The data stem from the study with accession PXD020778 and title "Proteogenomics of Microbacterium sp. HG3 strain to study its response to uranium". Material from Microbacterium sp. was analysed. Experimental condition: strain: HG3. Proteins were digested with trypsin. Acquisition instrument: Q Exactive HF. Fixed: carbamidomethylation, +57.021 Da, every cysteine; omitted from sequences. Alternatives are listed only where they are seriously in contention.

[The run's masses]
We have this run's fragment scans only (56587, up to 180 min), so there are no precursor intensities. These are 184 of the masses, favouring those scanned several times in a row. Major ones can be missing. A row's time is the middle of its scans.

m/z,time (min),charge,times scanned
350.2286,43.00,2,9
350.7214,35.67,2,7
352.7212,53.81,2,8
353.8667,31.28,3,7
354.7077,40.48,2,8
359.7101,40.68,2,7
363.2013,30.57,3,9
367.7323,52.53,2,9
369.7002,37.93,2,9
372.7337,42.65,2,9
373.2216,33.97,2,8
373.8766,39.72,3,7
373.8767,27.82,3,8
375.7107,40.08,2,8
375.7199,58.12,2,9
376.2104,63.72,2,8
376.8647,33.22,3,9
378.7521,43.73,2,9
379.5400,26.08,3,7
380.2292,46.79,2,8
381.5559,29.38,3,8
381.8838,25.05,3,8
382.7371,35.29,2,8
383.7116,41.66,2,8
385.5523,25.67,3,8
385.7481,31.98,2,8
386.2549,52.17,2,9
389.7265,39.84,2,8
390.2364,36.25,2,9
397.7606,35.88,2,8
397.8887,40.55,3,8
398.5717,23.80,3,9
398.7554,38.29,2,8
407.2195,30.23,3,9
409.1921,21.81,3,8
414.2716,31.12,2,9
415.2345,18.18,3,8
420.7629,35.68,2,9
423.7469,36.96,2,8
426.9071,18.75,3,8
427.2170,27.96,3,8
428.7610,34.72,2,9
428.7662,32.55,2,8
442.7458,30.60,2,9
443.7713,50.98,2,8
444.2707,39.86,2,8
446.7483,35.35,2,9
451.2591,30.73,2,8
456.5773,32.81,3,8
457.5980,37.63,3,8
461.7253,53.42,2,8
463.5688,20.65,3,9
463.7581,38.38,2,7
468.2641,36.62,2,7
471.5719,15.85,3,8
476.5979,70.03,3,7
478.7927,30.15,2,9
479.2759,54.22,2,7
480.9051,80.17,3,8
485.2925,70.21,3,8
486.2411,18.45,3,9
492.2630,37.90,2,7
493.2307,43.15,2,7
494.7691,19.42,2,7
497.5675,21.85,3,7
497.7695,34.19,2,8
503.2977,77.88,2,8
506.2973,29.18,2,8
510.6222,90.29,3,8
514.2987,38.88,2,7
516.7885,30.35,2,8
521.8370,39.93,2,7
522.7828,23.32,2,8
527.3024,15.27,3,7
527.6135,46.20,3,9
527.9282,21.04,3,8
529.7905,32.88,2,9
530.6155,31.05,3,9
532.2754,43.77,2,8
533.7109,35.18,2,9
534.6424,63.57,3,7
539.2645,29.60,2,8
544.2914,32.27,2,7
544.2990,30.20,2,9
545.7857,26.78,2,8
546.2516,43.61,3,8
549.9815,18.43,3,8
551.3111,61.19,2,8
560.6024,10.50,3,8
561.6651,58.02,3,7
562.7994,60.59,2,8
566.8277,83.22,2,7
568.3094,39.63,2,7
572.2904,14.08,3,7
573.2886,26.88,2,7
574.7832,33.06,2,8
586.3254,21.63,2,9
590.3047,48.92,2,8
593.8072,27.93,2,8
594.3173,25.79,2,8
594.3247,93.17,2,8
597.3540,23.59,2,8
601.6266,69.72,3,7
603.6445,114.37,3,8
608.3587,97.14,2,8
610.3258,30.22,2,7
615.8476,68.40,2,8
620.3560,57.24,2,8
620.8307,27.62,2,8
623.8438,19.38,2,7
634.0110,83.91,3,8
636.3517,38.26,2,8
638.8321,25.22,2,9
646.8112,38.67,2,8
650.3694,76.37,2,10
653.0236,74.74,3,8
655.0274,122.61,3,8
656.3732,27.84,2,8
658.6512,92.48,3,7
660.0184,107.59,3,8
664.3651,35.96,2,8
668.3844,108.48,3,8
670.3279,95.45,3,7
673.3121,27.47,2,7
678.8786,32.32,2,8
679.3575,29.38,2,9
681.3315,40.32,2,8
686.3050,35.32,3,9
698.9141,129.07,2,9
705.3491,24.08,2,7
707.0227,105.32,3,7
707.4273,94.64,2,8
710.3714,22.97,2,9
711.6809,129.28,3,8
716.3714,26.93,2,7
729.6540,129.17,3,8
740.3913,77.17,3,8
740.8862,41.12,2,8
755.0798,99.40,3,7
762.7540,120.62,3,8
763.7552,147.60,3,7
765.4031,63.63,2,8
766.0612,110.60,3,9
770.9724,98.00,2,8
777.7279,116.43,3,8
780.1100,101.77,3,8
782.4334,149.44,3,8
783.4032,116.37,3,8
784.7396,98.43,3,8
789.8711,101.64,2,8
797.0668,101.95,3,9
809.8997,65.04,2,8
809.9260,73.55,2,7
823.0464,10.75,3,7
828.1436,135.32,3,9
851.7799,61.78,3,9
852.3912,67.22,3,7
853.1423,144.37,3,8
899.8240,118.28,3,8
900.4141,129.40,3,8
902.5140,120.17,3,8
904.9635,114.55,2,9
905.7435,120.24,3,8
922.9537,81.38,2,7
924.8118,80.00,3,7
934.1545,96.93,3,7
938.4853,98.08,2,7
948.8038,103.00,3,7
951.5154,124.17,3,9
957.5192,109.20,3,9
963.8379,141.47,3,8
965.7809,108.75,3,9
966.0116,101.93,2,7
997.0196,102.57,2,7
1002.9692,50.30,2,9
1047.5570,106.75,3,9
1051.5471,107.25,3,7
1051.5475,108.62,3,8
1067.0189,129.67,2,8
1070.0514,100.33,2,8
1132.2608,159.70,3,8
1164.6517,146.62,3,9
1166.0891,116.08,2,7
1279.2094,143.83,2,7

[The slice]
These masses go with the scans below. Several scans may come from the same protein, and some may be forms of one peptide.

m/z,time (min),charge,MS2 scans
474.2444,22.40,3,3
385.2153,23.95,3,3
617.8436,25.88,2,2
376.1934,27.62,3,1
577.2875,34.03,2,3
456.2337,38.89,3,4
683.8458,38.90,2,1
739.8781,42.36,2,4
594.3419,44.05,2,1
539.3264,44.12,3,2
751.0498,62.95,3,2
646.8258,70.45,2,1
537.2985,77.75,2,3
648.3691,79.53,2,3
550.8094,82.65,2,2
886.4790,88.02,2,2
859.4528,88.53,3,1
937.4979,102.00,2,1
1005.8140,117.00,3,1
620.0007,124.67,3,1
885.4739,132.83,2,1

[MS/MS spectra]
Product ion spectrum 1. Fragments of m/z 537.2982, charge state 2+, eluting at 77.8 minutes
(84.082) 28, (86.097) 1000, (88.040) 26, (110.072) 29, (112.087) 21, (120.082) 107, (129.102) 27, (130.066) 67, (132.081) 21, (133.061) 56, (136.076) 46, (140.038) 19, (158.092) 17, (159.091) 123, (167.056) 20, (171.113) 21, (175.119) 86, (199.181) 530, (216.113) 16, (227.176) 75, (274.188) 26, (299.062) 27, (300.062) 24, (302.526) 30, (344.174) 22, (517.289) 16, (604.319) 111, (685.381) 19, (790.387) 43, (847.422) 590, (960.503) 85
Top hit: IIGWSGVWR (0.99)
Protein: FAD-dependent oxidoreductase (NMQ05_16325, A0ACD4B4V6, Microbacterium maritypicum)
Annotated peaks:
imm. L/I: 86.097
imm. R-17: 112.087
y1-17: 158.092
imm. W: 159.091
internal IG: 171.113
y1: 175.119
a2: 199.181
b2: 227.176
y2-17: 344.174
y4: 517.289
y5: 604.319
y7: 847.422
y8: 960.503

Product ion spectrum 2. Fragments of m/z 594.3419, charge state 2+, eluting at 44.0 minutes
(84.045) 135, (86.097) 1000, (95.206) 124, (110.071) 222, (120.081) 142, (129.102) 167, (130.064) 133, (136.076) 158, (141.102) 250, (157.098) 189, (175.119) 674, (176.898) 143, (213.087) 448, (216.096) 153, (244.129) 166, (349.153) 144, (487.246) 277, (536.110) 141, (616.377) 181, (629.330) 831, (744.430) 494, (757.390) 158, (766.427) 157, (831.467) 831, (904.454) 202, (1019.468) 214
Top hit: VGSLSGAVQTLR (0.99)
Protein: FAD-dependent oxidoreductase (NMQ05_16325, A0ACD4B4V6, Microbacterium maritypicum)
Annotated peaks:
imm. Q-17: 84.045
imm. L/I: 86.097
a2: 129.102
b2: 157.098
y1: 175.119
internal SGA: 216.096
b3: 244.129
y5: 616.377
y7: 744.430
y8: 831.467

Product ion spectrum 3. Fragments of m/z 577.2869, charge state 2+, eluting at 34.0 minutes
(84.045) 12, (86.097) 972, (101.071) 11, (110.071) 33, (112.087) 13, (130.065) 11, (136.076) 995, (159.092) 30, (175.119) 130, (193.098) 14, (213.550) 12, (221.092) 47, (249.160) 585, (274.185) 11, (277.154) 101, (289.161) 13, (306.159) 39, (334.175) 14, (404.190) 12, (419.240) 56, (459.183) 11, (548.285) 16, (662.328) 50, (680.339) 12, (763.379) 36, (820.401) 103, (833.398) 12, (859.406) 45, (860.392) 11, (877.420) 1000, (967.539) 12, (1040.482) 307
Top hit: IYGGTNEIMR (0.99)
Protein: Acyl-CoA dehydrogenase family protein (PWF71_02580, A0AAJ6APV2, Microbacterium maritypicum)
Annotated peaks:
imm. E-18: 84.045
imm. L/I: 86.097
imm. R-17: 112.087
imm. Y: 136.076
y1: 175.119
internal YG-28: 193.098
internal YG: 221.092
a2: 249.160
b2: 277.154
y2: 306.159
b3: 334.175
y3: 419.240
y4: 548.285
y5: 662.328
y6: 763.379
y7: 820.401
y8-18: 859.406
y8-17: 860.392
y8: 877.420
y9: 1040.482

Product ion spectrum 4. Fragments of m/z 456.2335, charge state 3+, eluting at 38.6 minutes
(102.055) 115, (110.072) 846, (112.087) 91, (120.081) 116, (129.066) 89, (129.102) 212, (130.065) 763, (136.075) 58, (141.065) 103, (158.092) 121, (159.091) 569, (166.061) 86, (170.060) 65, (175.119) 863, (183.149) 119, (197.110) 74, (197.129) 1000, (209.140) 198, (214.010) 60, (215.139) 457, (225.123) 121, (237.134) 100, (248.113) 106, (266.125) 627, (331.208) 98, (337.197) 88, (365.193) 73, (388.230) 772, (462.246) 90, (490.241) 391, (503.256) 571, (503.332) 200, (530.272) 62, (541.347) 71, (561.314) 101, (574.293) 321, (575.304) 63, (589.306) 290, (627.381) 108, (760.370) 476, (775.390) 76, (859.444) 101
Top hit: ELGAHVWADGGVR (0.99)
Protein: GMP reductase (guaB1, A0AAJ5V6T2, Microbacterium maritypicum)
Annotated peaks:
a1: 102.055
imm. H: 110.072
imm. R-17: 112.087
internal GA: 129.066
y1-17: 158.092
imm. W: 159.091
y1: 175.119
internal HV-28: 209.140
a2: 215.139
b2-18: 225.123
internal HV: 237.134
internal GAH: 266.125
y3: 331.208
internal GAHV: 365.193
y4: 388.230
y5: 503.256
y6: 574.293
b6-18: 589.306
y7: 760.370
b7-18: 775.390
y8: 859.444

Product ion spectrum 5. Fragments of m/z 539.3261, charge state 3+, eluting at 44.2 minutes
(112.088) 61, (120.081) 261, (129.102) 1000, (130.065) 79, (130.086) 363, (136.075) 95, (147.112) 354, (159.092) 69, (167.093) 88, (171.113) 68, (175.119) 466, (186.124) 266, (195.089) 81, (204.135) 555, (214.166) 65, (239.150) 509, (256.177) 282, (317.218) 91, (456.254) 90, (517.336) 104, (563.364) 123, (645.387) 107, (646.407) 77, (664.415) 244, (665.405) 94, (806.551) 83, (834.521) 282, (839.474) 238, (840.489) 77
Top hit: VRPPLTIGHQLSLGK (0.99)
Protein: FAD-dependent oxidoreductase (NMQ05_16325, A0ACD4B4V6, Microbacterium maritypicum)
Annotated peaks:
imm. R-17: 112.088
b2-17^2: 120.081
y1-18: 129.102
y1-17: 130.086
y1: 147.112
internal GH-28: 167.093
internal IG: 171.113
y2-18: 186.124
internal GH: 195.089
y2: 204.135
b2-17: 239.150
b2: 256.177
y3: 317.218
y5: 517.336
b5: 563.364
y6: 645.387
b6-18: 646.407
b6: 664.415
b8: 834.521
y8: 839.474

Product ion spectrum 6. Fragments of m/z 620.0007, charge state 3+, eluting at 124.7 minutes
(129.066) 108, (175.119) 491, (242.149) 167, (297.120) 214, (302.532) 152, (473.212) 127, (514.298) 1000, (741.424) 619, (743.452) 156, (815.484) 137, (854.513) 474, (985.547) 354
Top hit: EGQGFIQLMLNLPLER (0.90)
Protein: Acyl-CoA dehydrogenase family protein (PWF71_02580, A0AAJ6APV2, Microbacterium maritypicum)
Annotated peaks:
y1: 175.119
internal IQ: 242.149
b3-18: 297.120
y4: 514.298
y6: 741.424
y7: 854.513
y8: 985.547

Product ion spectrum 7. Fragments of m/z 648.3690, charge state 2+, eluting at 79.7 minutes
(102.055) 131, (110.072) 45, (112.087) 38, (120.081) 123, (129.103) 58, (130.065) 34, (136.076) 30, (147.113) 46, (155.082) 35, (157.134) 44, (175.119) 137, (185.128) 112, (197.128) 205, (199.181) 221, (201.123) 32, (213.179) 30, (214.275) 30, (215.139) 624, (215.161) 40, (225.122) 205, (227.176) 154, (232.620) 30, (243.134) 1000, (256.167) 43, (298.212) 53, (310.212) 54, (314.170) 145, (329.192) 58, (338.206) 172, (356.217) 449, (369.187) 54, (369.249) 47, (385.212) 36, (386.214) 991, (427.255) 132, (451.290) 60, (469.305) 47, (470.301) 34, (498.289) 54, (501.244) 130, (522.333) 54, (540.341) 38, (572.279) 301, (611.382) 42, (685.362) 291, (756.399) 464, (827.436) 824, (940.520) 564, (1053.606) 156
Top hit: ELIIAAIADGPGR (0.99)
Annotated peaks:
a1: 102.055
imm. R-17: 112.087
internal GP: 155.082
internal IA-28: 157.134
y1: 175.119
internal IA: 185.128
internal LI-28: 199.181
a2: 215.139
b2-18: 225.122
internal LI: 227.176
b2: 243.134
internal IAA: 256.167
internal IIA: 298.212
y3: 329.192
b3-18: 338.206
b3: 356.217
y4-17: 369.187
internal IIAA: 369.249
y4: 386.214
b4-18: 451.290
b4: 469.305
y5: 501.244
b5-18: 522.333
b5: 540.341
y6: 572.279
b6: 611.382
y7: 685.362
y8: 756.399
y9: 827.436
y10: 940.520
y11: 1053.606

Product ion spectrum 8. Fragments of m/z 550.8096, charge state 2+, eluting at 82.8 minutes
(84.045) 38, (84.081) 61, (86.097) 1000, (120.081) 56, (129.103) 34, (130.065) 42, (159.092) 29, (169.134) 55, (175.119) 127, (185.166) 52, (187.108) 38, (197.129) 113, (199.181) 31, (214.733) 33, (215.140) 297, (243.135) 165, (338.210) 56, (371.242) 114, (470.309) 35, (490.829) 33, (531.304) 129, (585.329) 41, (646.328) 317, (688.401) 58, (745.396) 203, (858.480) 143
Top hit: ELLVDAVWR (0.99)
Annotated peaks:
imm. E-18: 84.045
imm. L/I: 86.097
imm. W: 159.092
y1: 175.119
a2: 215.140
b2: 243.135
b3-18: 338.210
y4: 531.304
y5: 646.328
y6: 745.396
y7: 858.480

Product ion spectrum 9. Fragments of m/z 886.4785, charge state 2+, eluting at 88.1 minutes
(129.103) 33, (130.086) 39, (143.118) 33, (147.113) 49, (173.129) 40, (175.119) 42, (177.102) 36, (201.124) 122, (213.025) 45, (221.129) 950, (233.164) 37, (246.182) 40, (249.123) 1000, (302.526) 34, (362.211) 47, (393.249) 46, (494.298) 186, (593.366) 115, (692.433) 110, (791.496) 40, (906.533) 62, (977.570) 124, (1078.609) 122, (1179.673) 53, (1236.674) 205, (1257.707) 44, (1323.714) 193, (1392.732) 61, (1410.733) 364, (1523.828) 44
Top hit: TFISSGTTADVVVTFVK (0.99)
Protein: Acyl-CoA dehydrogenase family protein (PWF71_02580, A0AAJ6APV2, Microbacterium maritypicum)
Annotated peaks:
y1-18: 129.103
y1-17: 130.086
y1: 147.113
internal IS-28: 173.129
internal IS: 201.124
a2: 221.129
y2: 246.182
b2: 249.123
b3: 362.211
y3: 393.249
y4: 494.298
y5: 593.366
y6: 692.433
y7: 791.496
y8: 906.533
y9: 977.570
y10: 1078.609
y11: 1179.673
y12: 1236.674
y13: 1323.714
y14-18: 1392.732
y14: 1410.733
y15: 1523.828

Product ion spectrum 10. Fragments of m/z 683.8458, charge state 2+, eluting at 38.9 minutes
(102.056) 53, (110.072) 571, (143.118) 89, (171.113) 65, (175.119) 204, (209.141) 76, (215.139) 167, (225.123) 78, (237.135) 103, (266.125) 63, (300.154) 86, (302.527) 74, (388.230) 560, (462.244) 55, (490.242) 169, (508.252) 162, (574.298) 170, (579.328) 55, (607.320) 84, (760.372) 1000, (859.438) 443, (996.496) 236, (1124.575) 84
Same neutral mass as scan 4, in a different charge state and at about the same time. Recurring here: scan 4's y1, y4, y6, y7 and y8.
Top hit: ELGAHVWADGGVR (0.99)
Protein: GMP reductase (guaB1, A0AAJ5V6T2, Microbacterium maritypicum)
Annotated peaks:
a1: 102.056
imm. H: 110.072
internal LG-28: 143.118
internal LG: 171.113
y1: 175.119
internal HV-28: 209.141
a2: 215.139
b2-18: 225.123
internal HV: 237.135
internal GAH: 266.125
b3: 300.154
y4: 388.230
b9^2: 490.242
b5: 508.252
y6: 574.298
a6: 579.328
b6: 607.320
y7: 760.372
y8: 859.438
y9: 996.496
y11: 1124.575

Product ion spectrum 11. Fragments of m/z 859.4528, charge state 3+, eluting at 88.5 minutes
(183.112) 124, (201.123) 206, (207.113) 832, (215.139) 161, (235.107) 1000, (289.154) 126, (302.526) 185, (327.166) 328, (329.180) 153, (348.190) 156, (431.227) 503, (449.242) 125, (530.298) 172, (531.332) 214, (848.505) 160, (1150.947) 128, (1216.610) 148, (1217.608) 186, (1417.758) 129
Top hit: SFLTVQVLSTDGPEDELVDTVRR (0.25) / SFLTVQALSTDGPQEELIDTVRR with an M+1 precursor (0.15) / SFLTVQVLSTDGPQDELVDTVRR with an M+1 precursor (0.15)
More than one peptide fits the precursor and some of the fragments.
Annotated peaks for the first candidate:
internal TV-18: 183.112
internal TV: 201.123
a2: 207.113
internal LT: 215.139
b2: 235.107
internal TVQ: 329.180
b3: 348.190
b4-18: 431.227
b4: 449.242
b5-18: 530.298
y4: 531.332

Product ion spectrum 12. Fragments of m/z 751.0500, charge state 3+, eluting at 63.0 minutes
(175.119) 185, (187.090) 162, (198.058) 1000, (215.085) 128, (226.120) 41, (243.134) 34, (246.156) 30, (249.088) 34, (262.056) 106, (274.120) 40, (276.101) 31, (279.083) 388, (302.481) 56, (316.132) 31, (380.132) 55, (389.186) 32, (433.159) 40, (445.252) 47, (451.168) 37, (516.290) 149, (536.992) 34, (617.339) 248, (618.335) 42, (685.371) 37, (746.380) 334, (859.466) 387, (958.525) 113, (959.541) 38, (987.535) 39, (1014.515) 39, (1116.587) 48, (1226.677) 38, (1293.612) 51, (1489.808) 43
Top hit: MM[Oxidation]TAVGRPQFSAVLETAQAAR (0.75) / M[Oxidation]MTAVGRPQFSAVLETAQAAR (0.20)
The fragments leave the site open.
Protein: GMP reductase (guaB1, A0AAJ5V6T2, Microbacterium maritypicum)
Annotated peaks for the first candidate:
y1: 175.119
b2-64: 215.085
internal PQ: 226.120
internal LE: 243.134
y2: 246.156
internal M[Oxidation]T: 249.088
b2: 279.083
b3-64: 316.132
b3: 380.132
b4-18: 433.159
y4: 445.252
b4: 451.168
y5: 516.290
y6: 617.339
y7: 746.380
y8: 859.466
y9: 958.525
b12: 1293.612

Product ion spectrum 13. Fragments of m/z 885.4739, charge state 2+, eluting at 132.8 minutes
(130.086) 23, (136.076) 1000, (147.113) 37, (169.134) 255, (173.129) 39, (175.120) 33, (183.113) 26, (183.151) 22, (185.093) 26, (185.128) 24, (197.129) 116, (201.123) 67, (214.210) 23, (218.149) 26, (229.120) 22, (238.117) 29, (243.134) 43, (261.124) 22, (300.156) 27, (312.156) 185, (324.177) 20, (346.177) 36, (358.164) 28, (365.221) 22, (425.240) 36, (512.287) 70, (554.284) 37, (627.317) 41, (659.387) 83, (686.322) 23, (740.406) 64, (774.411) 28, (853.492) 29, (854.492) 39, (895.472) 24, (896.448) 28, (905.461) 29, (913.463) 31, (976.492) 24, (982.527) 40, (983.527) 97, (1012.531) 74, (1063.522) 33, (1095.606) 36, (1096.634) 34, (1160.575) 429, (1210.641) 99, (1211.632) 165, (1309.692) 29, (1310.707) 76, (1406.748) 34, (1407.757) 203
Top hit: LSYPVDLEILDFFAK (0.99)
Annotated peaks:
y1-17: 130.086
imm. Y: 136.076
y1: 147.113
internal PV-28: 169.134
a2: 173.129
b2-18: 183.113
internal PV: 197.129
b2: 201.123
y2: 218.149
internal DL: 229.120
internal YP: 261.124
internal PVD: 312.156
b3-18: 346.177
internal DLE: 358.164
y3: 365.221
internal PVDL: 425.240
y4: 512.287
internal PVDLE: 554.284
y5: 627.317
y6: 740.406
y7: 853.492
y8: 982.527
b9-18: 1012.531
y9: 1095.606
y10: 1210.641
y11: 1309.692
y12: 1406.748
Likely co-fragmented peptide: IEVNTELNVLADAIPSAMDALSVGGR (3+, m/z 885.79): y1 175.120, b2 243.134, y7 659.387, y8 774.411, b8 913.463, y10 976.492, y11 1063.522, y12 1160.575

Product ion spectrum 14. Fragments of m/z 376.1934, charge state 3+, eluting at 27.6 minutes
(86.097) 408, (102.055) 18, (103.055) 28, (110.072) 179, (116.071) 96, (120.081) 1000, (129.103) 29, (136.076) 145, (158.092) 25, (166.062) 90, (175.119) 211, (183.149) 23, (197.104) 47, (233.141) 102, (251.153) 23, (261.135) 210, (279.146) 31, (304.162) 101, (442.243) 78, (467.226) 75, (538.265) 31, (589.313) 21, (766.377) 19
Top hit: FGRLDAYER (0.99)
Protein: GMP reductase (guaB1, A0AAJ5V6T2, Microbacterium maritypicum)
Annotated peaks:
imm. L/I: 86.097
imm. E: 102.055
imm. F: 120.081
imm. Y: 136.076
y1-17: 158.092
y1: 175.119
y2: 304.162
internal GRLD: 442.243
y3: 467.226
y4: 538.265
b5: 589.313
y6: 766.377

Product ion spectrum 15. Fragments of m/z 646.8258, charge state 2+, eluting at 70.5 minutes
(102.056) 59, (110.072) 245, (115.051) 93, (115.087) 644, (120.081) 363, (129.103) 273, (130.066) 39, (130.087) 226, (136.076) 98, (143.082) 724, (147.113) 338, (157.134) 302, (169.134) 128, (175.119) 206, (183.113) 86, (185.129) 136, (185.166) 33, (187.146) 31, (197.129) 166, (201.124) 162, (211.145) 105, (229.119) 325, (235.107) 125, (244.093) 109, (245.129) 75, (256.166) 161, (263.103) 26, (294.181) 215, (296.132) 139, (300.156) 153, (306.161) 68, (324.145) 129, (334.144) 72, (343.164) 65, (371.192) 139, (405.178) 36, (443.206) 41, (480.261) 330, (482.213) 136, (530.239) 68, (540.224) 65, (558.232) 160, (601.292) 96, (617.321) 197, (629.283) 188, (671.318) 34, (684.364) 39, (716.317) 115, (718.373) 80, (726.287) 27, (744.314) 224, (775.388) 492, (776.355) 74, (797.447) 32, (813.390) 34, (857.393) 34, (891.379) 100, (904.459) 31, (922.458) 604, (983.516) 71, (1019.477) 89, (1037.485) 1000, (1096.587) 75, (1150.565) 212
Top hit: AAIDFGTHWFK (0.99)
Annotated peaks:
imm. H: 110.072
a2: 115.087
imm. F: 120.081
y1-18: 129.103
y1-17: 130.087
b2: 143.082
y1: 147.113
internal AI-28: 157.134
internal AI: 185.129
internal ID-28: 201.124
internal ID: 229.119
internal DF-28: 235.107
b3: 256.166
internal DF: 263.103
y2: 294.181
internal AID: 300.156
internal HW: 324.145
b4: 371.192
internal FGTH: 443.206
y3: 480.261
internal GTHW: 482.213
y4: 617.321
y5: 718.373
y6: 775.388
b8: 813.390
y7: 922.458
y8-18: 1019.477
y8: 1037.485
y9: 1150.565

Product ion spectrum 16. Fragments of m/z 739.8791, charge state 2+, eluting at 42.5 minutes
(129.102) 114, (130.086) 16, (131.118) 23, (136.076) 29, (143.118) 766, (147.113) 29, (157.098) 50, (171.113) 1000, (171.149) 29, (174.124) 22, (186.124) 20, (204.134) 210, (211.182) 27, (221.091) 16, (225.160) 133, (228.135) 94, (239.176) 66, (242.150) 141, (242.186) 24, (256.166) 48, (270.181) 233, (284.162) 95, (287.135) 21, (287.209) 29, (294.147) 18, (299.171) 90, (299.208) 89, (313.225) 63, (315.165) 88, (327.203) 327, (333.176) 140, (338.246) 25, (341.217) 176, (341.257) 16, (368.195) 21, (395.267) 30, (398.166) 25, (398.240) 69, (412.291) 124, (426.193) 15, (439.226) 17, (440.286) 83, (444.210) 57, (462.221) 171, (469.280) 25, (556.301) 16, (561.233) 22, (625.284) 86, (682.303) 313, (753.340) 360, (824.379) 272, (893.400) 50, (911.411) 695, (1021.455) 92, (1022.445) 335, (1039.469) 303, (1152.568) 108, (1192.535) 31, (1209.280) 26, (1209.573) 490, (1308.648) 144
Top hit: AVVGLQSAAGYEEGK (0.99)
Protein: GMP reductase (guaB1, A0AAJ5V6T2, Microbacterium maritypicum)
Annotated peaks:
y1-18: 129.102
y1-17: 130.086
imm. Y: 136.076
a2: 143.118
y1: 147.113
internal VG: 157.098
b2: 171.113
y2-18: 186.124
y2: 204.134
internal GY: 221.091
internal LQ: 242.150
a3: 242.186
internal VVG: 256.166
b3: 270.181
internal QSA: 287.135
internal GLQ: 299.171
a4: 299.208
y3-18: 315.165
b4: 327.203
y3: 333.176
internal VGLQ: 398.240
a5: 412.291
b5: 440.286
y4-18: 444.210
y4: 462.221
y5: 625.284
y6: 682.303
y7: 753.340
y8: 824.379
y9-18: 893.400
y9: 911.411
y10-18: 1021.455
y10-17: 1022.445
y10: 1039.469
y12: 1209.573
y13: 1308.648

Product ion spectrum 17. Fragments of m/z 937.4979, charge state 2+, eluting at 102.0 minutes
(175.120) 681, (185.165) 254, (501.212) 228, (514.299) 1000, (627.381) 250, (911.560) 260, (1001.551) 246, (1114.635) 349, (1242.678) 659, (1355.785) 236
Compared with scan 6, this peptide measures about 16.00 Da heavier. Shared peaks include scan 6's y1 and y4. Moved by the same mass: that scan's y8 to 1001.551.
Top hit: EGQGFIQLM[Oxidation]LNLPLER (0.90)
Protein: Acyl-CoA dehydrogenase family protein (PWF71_02580, A0AAJ6APV2, Microbacterium maritypicum)
Annotated peaks:
y1: 175.120
b5-18: 501.212
y4: 514.299
y5: 627.381
y8: 1001.551
y9: 1114.635
y10: 1242.678
y11: 1355.785

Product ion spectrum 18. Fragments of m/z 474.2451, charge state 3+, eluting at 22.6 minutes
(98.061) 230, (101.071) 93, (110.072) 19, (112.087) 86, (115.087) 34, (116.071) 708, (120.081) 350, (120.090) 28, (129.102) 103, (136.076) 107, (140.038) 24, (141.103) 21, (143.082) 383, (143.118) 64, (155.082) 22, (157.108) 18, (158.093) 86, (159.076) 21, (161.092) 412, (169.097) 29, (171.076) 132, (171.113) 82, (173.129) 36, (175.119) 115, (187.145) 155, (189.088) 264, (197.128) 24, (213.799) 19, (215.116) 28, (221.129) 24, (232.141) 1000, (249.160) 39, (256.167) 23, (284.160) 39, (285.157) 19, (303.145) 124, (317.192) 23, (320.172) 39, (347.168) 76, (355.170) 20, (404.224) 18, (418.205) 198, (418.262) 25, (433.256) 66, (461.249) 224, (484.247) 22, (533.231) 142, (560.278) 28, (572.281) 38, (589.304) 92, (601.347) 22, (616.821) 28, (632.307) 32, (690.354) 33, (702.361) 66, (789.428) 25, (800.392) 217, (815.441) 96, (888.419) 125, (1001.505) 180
Top hit: STLYRPAVDADGR (0.99)
Protein: GMP reductase (guaB1, A0AAJ5V6T2, Microbacterium maritypicum)
Annotated peaks:
imm. R-17: 112.087
imm. Y: 136.076
internal PA-28: 141.103
internal AV-28: 143.118
y1-18: 157.108
y1-17: 158.093
a2: 161.092
internal PA: 169.097
b2-18: 171.076
internal AV: 171.113
y1: 175.119
b2: 189.088
y2-17: 215.116
y2: 232.141
b3-18: 284.160
internal YR: 320.172
y3: 347.168
y4: 418.205
internal LYR: 433.256
y5: 533.231
y10^2: 560.278
y11^2: 616.821
y6: 632.307
b7: 789.428
y8: 800.392

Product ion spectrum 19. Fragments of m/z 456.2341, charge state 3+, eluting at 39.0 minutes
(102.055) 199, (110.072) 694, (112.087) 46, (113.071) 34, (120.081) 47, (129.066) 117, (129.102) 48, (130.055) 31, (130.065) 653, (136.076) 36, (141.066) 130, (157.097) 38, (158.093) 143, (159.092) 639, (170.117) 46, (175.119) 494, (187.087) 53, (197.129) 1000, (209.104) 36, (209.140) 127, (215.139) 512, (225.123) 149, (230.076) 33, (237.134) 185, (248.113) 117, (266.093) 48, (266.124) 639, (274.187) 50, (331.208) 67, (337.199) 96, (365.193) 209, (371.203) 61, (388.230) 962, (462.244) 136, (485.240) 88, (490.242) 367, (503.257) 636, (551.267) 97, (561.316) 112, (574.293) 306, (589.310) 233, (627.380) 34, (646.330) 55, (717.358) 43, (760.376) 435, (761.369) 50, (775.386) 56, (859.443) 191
Same precursor as scan 4 and at about the same time. The peaks in common include scan 4's y1, y3, y4, y5, y6, y7 and y8.
Top hit: ELGAHVWADGGVR (0.99)
Protein: GMP reductase (guaB1, A0AAJ5V6T2, Microbacterium maritypicum)
Annotated peaks:
a1: 102.055
imm. H: 110.072
imm. R-17: 112.087
internal GA: 129.066
internal GV-28: 129.102
internal GV: 157.097
y1-17: 158.093
imm. W: 159.092
y1: 175.119
internal AH: 209.104
internal HV-28: 209.140
a2: 215.139
b2-18: 225.123
internal DGG: 230.076
internal HV: 237.134
internal GAH: 266.124
y2: 274.187
y3: 331.208
internal GAHV: 365.193
y4-17: 371.203
y4: 388.230
y5-18: 485.240
b9^2: 490.242
y5: 503.257
y6: 574.293
b6-18: 589.310
y7: 760.376
b7-18: 775.386
y8: 859.443

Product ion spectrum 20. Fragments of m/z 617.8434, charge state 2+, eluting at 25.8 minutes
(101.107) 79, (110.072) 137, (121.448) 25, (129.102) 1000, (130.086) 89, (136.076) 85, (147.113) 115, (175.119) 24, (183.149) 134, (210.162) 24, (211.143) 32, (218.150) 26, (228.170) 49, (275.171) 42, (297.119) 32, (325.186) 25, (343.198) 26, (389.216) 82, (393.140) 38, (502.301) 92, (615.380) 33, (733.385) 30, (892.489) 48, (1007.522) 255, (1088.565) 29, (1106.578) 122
Top hit: KVDGGYILNGAK (0.99)
Protein: Acyl-CoA dehydrogenase family protein (PWF71_02580, A0AAJ6APV2, Microbacterium maritypicum)
Annotated peaks:
a1: 101.107
y1-18: 129.102
y1-17: 130.086
imm. Y: 136.076
y1: 147.113
b2-18: 210.162
b2-17: 211.143
y2: 218.150
b2: 228.170
y3: 275.171
b3-18: 325.186
b3: 343.198
y4: 389.216
internal DGGY: 393.140
y5: 502.301
y6: 615.380
b7: 733.385
y9: 892.489
y10: 1007.522
b11: 1088.565
y11: 1106.578

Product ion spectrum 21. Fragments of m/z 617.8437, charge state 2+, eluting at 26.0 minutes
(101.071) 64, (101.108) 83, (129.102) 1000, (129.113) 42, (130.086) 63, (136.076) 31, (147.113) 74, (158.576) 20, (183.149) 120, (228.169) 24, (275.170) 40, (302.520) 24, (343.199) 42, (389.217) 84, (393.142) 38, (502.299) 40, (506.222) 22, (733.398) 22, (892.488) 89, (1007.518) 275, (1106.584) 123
The same precursor as scan 20 and at about the same time. Shared peaks include that scan's b7, y1, y3, y4, y5, y9, y10 and y11.
Top hit: KVDGGYILNGAK (0.99)
Protein: Acyl-CoA dehydrogenase family protein (PWF71_02580, A0AAJ6APV2, Microbacterium maritypicum)
Annotated peaks:
a1: 101.108
y1-18: 129.102
y1-17: 130.086
imm. Y: 136.076
y1: 147.113
b2: 228.169
y3: 275.170
b3: 343.199
y4: 389.217
internal DGGY: 393.142
y5: 502.299
b7: 733.398
y9: 892.488
y10: 1007.518
y11: 1106.584

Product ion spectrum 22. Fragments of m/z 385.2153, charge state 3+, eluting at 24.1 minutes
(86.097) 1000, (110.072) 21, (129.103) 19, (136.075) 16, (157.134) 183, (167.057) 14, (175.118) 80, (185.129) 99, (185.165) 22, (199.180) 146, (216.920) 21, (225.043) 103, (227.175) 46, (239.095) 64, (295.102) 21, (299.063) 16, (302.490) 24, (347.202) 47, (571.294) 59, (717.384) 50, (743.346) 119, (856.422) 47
Top hit: LAIIGDSHATR (0.99)
Annotated peaks:
imm. L/I: 86.097
imm. H: 110.072
a2: 157.134
y1: 175.118
b2: 185.129
internal II-28: 199.180
internal II: 227.175
y3: 347.202
y5: 571.294
y7: 743.346
y8: 856.422

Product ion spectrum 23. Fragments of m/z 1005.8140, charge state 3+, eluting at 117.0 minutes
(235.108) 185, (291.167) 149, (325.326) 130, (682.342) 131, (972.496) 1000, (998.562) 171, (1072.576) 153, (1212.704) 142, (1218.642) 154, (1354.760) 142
Top hit: MGFHGWDTAELSFTDVFVPDENLISGK with an M+3 precursor (0.60)
Protein: Acyl-CoA dehydrogenase family protein (PWF71_02580, A0AAJ6APV2, Microbacterium maritypicum), if the peptide is right
Annotated peaks:
internal SF: 235.108
y3: 291.167
internal PDENLI: 682.342
y9: 972.496
y11: 1218.642

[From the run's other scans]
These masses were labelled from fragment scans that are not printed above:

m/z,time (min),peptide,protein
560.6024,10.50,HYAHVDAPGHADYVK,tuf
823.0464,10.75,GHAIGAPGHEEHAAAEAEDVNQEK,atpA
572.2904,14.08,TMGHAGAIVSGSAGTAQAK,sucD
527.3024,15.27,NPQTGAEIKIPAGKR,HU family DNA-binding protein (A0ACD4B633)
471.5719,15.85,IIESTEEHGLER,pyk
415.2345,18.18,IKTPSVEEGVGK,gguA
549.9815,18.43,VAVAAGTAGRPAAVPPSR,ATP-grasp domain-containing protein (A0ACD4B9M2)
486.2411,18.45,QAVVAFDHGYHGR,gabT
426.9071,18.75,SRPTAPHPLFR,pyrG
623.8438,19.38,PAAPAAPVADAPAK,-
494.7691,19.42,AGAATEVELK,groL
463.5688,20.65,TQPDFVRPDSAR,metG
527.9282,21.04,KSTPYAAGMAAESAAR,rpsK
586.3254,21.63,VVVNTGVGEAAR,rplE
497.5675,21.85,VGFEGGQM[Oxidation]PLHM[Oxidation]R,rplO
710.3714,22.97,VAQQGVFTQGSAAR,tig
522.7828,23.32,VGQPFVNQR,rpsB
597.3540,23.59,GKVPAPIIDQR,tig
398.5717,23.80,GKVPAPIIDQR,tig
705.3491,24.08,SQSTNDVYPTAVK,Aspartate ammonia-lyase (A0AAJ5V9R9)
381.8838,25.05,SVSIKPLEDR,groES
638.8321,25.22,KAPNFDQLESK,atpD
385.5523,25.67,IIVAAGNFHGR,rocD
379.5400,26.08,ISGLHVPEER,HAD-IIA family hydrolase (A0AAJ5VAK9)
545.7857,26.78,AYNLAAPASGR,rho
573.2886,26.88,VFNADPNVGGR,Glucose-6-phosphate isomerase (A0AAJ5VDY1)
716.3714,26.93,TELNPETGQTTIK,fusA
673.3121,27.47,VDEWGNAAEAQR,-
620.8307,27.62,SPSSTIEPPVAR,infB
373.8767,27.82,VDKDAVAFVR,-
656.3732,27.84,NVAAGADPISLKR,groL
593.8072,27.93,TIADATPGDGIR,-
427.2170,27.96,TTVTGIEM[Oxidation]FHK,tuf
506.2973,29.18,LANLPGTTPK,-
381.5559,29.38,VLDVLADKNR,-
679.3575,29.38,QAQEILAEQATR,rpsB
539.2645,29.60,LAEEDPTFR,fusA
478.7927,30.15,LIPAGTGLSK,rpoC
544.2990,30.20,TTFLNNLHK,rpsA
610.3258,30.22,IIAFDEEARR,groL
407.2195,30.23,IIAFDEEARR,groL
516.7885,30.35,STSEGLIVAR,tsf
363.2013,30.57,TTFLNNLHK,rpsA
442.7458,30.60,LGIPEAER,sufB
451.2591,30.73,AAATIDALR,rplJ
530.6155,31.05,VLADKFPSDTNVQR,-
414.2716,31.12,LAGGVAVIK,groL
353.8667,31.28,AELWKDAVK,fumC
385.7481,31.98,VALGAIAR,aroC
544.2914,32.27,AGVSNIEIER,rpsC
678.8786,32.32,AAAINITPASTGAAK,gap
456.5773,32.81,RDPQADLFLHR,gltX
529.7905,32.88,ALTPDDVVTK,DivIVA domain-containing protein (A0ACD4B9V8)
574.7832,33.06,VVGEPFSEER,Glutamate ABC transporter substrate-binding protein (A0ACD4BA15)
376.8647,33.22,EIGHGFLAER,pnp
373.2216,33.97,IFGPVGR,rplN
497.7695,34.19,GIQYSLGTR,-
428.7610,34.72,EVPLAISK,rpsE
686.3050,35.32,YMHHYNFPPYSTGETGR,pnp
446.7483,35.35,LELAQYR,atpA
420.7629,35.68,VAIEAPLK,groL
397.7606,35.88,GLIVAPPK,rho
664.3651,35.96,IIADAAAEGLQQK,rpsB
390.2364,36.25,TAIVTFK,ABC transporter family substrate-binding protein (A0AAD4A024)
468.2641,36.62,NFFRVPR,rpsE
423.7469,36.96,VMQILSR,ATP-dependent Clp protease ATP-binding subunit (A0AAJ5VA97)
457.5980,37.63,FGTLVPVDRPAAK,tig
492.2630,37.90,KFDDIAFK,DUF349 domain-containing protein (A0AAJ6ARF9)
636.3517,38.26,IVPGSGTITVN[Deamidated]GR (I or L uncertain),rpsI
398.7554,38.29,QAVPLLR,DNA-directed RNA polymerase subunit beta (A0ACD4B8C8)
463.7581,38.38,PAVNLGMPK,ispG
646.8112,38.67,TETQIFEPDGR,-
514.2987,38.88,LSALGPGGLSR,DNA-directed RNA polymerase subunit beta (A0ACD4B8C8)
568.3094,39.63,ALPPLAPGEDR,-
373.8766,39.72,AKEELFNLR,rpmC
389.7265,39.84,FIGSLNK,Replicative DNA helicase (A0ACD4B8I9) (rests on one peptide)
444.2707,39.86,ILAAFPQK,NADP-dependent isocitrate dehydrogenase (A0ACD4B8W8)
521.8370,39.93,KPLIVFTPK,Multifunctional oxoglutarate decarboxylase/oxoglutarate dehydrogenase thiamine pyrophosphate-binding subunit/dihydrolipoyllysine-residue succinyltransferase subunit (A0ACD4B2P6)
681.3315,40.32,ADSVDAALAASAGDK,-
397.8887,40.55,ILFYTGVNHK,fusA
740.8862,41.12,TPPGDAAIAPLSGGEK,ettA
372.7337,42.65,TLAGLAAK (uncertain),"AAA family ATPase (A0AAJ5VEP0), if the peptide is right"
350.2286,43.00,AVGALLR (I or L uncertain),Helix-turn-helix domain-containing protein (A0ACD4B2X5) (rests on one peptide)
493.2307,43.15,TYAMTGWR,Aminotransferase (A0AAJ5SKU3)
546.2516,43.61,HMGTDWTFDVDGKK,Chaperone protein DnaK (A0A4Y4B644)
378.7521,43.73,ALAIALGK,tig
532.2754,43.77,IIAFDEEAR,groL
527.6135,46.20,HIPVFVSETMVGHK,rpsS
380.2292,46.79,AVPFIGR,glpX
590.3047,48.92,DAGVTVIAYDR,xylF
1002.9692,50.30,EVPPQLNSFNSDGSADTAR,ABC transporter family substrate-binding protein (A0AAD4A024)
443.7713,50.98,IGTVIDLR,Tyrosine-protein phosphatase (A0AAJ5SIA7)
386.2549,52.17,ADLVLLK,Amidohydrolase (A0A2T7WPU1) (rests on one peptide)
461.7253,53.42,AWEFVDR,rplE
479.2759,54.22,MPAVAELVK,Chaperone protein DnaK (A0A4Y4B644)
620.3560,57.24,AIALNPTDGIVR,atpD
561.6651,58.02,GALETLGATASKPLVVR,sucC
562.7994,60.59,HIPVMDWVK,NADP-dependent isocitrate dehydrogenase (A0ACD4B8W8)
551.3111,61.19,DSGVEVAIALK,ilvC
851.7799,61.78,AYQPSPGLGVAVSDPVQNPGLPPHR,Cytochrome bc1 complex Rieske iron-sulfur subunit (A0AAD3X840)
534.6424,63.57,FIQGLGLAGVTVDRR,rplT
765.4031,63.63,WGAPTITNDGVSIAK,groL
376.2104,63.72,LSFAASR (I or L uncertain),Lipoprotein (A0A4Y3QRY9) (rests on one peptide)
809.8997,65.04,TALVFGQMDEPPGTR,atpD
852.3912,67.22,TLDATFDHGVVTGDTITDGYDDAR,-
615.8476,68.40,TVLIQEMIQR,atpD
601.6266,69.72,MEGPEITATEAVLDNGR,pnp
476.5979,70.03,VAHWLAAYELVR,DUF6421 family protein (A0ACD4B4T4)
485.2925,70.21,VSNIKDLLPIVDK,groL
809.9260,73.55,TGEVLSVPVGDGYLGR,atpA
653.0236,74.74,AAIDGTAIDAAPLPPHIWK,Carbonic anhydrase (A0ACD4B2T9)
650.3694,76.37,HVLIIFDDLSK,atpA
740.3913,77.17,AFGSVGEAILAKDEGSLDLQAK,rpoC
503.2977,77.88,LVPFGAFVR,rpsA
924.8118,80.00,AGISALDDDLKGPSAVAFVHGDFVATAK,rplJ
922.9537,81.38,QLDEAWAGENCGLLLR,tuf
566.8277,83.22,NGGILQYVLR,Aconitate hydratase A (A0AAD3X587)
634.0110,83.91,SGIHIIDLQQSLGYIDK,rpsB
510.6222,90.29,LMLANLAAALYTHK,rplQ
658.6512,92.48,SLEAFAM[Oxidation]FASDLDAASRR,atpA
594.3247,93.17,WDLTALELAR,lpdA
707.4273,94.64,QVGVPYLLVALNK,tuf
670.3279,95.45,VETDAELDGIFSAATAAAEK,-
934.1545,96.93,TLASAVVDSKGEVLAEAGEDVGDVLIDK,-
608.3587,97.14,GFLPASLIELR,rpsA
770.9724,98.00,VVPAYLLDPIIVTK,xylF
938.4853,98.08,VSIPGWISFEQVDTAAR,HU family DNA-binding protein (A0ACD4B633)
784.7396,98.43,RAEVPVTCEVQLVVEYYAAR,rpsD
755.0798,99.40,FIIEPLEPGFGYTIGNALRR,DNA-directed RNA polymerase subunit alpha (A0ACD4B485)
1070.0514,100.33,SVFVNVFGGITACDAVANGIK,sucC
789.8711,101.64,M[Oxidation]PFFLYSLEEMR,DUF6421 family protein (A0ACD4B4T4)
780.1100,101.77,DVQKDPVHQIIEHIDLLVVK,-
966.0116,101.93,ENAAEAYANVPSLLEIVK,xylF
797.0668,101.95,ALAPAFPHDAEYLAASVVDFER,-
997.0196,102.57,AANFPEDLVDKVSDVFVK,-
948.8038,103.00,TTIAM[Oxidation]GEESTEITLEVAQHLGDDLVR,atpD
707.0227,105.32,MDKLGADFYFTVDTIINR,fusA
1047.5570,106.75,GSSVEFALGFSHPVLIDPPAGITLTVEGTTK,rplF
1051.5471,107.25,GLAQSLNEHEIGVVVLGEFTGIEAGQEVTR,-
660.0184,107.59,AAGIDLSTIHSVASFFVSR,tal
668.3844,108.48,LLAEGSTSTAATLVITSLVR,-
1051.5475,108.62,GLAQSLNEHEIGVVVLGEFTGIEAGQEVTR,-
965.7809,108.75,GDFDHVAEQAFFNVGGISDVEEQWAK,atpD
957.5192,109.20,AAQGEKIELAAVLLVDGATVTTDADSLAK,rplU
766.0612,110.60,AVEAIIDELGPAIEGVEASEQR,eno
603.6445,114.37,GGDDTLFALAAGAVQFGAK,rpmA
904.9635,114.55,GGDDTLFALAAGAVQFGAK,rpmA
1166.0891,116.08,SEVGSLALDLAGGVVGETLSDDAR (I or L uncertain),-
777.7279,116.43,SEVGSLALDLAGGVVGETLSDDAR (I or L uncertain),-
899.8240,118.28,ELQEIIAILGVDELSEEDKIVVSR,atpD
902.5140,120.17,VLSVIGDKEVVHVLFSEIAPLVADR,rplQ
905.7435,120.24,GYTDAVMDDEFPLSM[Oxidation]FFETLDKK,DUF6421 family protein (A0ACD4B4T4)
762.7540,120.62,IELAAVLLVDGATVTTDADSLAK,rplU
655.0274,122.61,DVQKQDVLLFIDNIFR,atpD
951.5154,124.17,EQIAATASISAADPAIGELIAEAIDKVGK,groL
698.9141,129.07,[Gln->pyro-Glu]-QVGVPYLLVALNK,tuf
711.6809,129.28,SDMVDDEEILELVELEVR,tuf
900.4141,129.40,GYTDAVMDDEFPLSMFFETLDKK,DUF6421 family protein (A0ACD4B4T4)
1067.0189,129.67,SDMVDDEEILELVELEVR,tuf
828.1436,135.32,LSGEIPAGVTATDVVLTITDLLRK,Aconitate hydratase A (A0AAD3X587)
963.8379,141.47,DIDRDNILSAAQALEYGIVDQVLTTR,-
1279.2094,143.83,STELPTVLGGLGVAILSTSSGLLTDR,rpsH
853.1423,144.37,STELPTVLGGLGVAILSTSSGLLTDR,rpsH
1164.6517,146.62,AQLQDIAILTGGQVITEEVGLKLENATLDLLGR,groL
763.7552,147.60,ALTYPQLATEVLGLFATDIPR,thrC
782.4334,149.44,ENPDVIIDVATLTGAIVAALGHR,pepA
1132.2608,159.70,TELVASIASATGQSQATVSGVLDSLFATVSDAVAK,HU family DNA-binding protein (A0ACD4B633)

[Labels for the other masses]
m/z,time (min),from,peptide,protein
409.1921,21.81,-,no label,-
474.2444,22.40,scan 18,STLYRPAVDADGR,guaB1
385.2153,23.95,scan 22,LAIIGDSHATR,-
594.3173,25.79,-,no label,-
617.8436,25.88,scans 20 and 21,KVDGGYILNGAK,Acyl-CoA dehydrogenase family protein (A0AAJ6APV2)
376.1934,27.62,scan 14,FGRLDAYER,guaB1
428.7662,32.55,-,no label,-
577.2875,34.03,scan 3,IYGGTNEIMR,Acyl-CoA dehydrogenase family protein (A0AAJ6APV2)
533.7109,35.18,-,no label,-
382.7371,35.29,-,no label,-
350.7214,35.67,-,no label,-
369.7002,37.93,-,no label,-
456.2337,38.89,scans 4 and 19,ELGAHVWADGGVR,guaB1
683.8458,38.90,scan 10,ELGAHVWADGGVR,guaB1
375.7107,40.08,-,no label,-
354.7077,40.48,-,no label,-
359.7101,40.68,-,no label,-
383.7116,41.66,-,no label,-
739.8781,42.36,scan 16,AVVGLQSAAGYEEGK,guaB1
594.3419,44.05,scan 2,VGSLSGAVQTLR,FAD-dependent oxidoreductase (A0ACD4B4V6)
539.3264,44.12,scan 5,VRPPLTIGHQLSLGK,FAD-dependent oxidoreductase (A0ACD4B4V6)
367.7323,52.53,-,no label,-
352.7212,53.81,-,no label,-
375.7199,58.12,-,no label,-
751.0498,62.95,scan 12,MM[Oxidation]TAVGRPQFSAVLETAQAAR (site uncertain),guaB1
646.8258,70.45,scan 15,AAIDFGTHWFK,-
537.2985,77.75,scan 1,IIGWSGVWR,FAD-dependent oxidoreductase (A0ACD4B4V6)
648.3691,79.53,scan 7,ELIIAAIADGPGR,-
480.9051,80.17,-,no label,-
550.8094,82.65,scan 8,ELLVDAVWR,-
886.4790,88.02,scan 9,TFISSGTTADVVVTFVK,Acyl-CoA dehydrogenase family protein (A0AAJ6APV2)
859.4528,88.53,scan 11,SFLTVQVLSTDGPEDELVDTVRR (only a guess),-
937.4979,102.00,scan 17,EGQGFIQLM[Oxidation]LNLPLER,Acyl-CoA dehydrogenase family protein (A0AAJ6APV2)
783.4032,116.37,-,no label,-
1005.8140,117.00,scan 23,MGFHGWDTAELSFTDVFVPDENLISGK with an M+3 precursor (uncertain),"Acyl-CoA dehydrogenase family protein (A0AAJ6APV2), if the peptide is right"
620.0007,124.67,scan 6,EGQGFIQLMLNLPLER,Acyl-CoA dehydrogenase family protein (A0AAJ6APV2)
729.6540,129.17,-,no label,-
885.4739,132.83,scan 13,LSYPVDLEILDFFAK,-

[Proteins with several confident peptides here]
- Scans 1, 2 and 5: 3 peptides of FAD-dependent oxidoreductase (NMQ05_16325, A0ACD4B4V6, Microbacterium maritypicum). These scans cover residues 136-144, 150-164 and 210-221 of its 519 residues.
- Scans 3, 6, 9, 17, 20 and 21: 4 peptides of Acyl-CoA dehydrogenase family protein (PWF71_02580, A0AAJ6APV2, Microbacterium maritypicum). These scans cover residues 148-176, 234-249 and 367-376 of its 387 residues. Scan 23 may belong here too.
- Scans 4, 10, 12, 14, 16, 18 and 19: 5 peptides of GMP reductase (guaB1, A0AAJ5V6T2, Microbacterium maritypicum). These scans cover residues 208-220, 312-345, 402-410 and 464-478 of its 484 residues.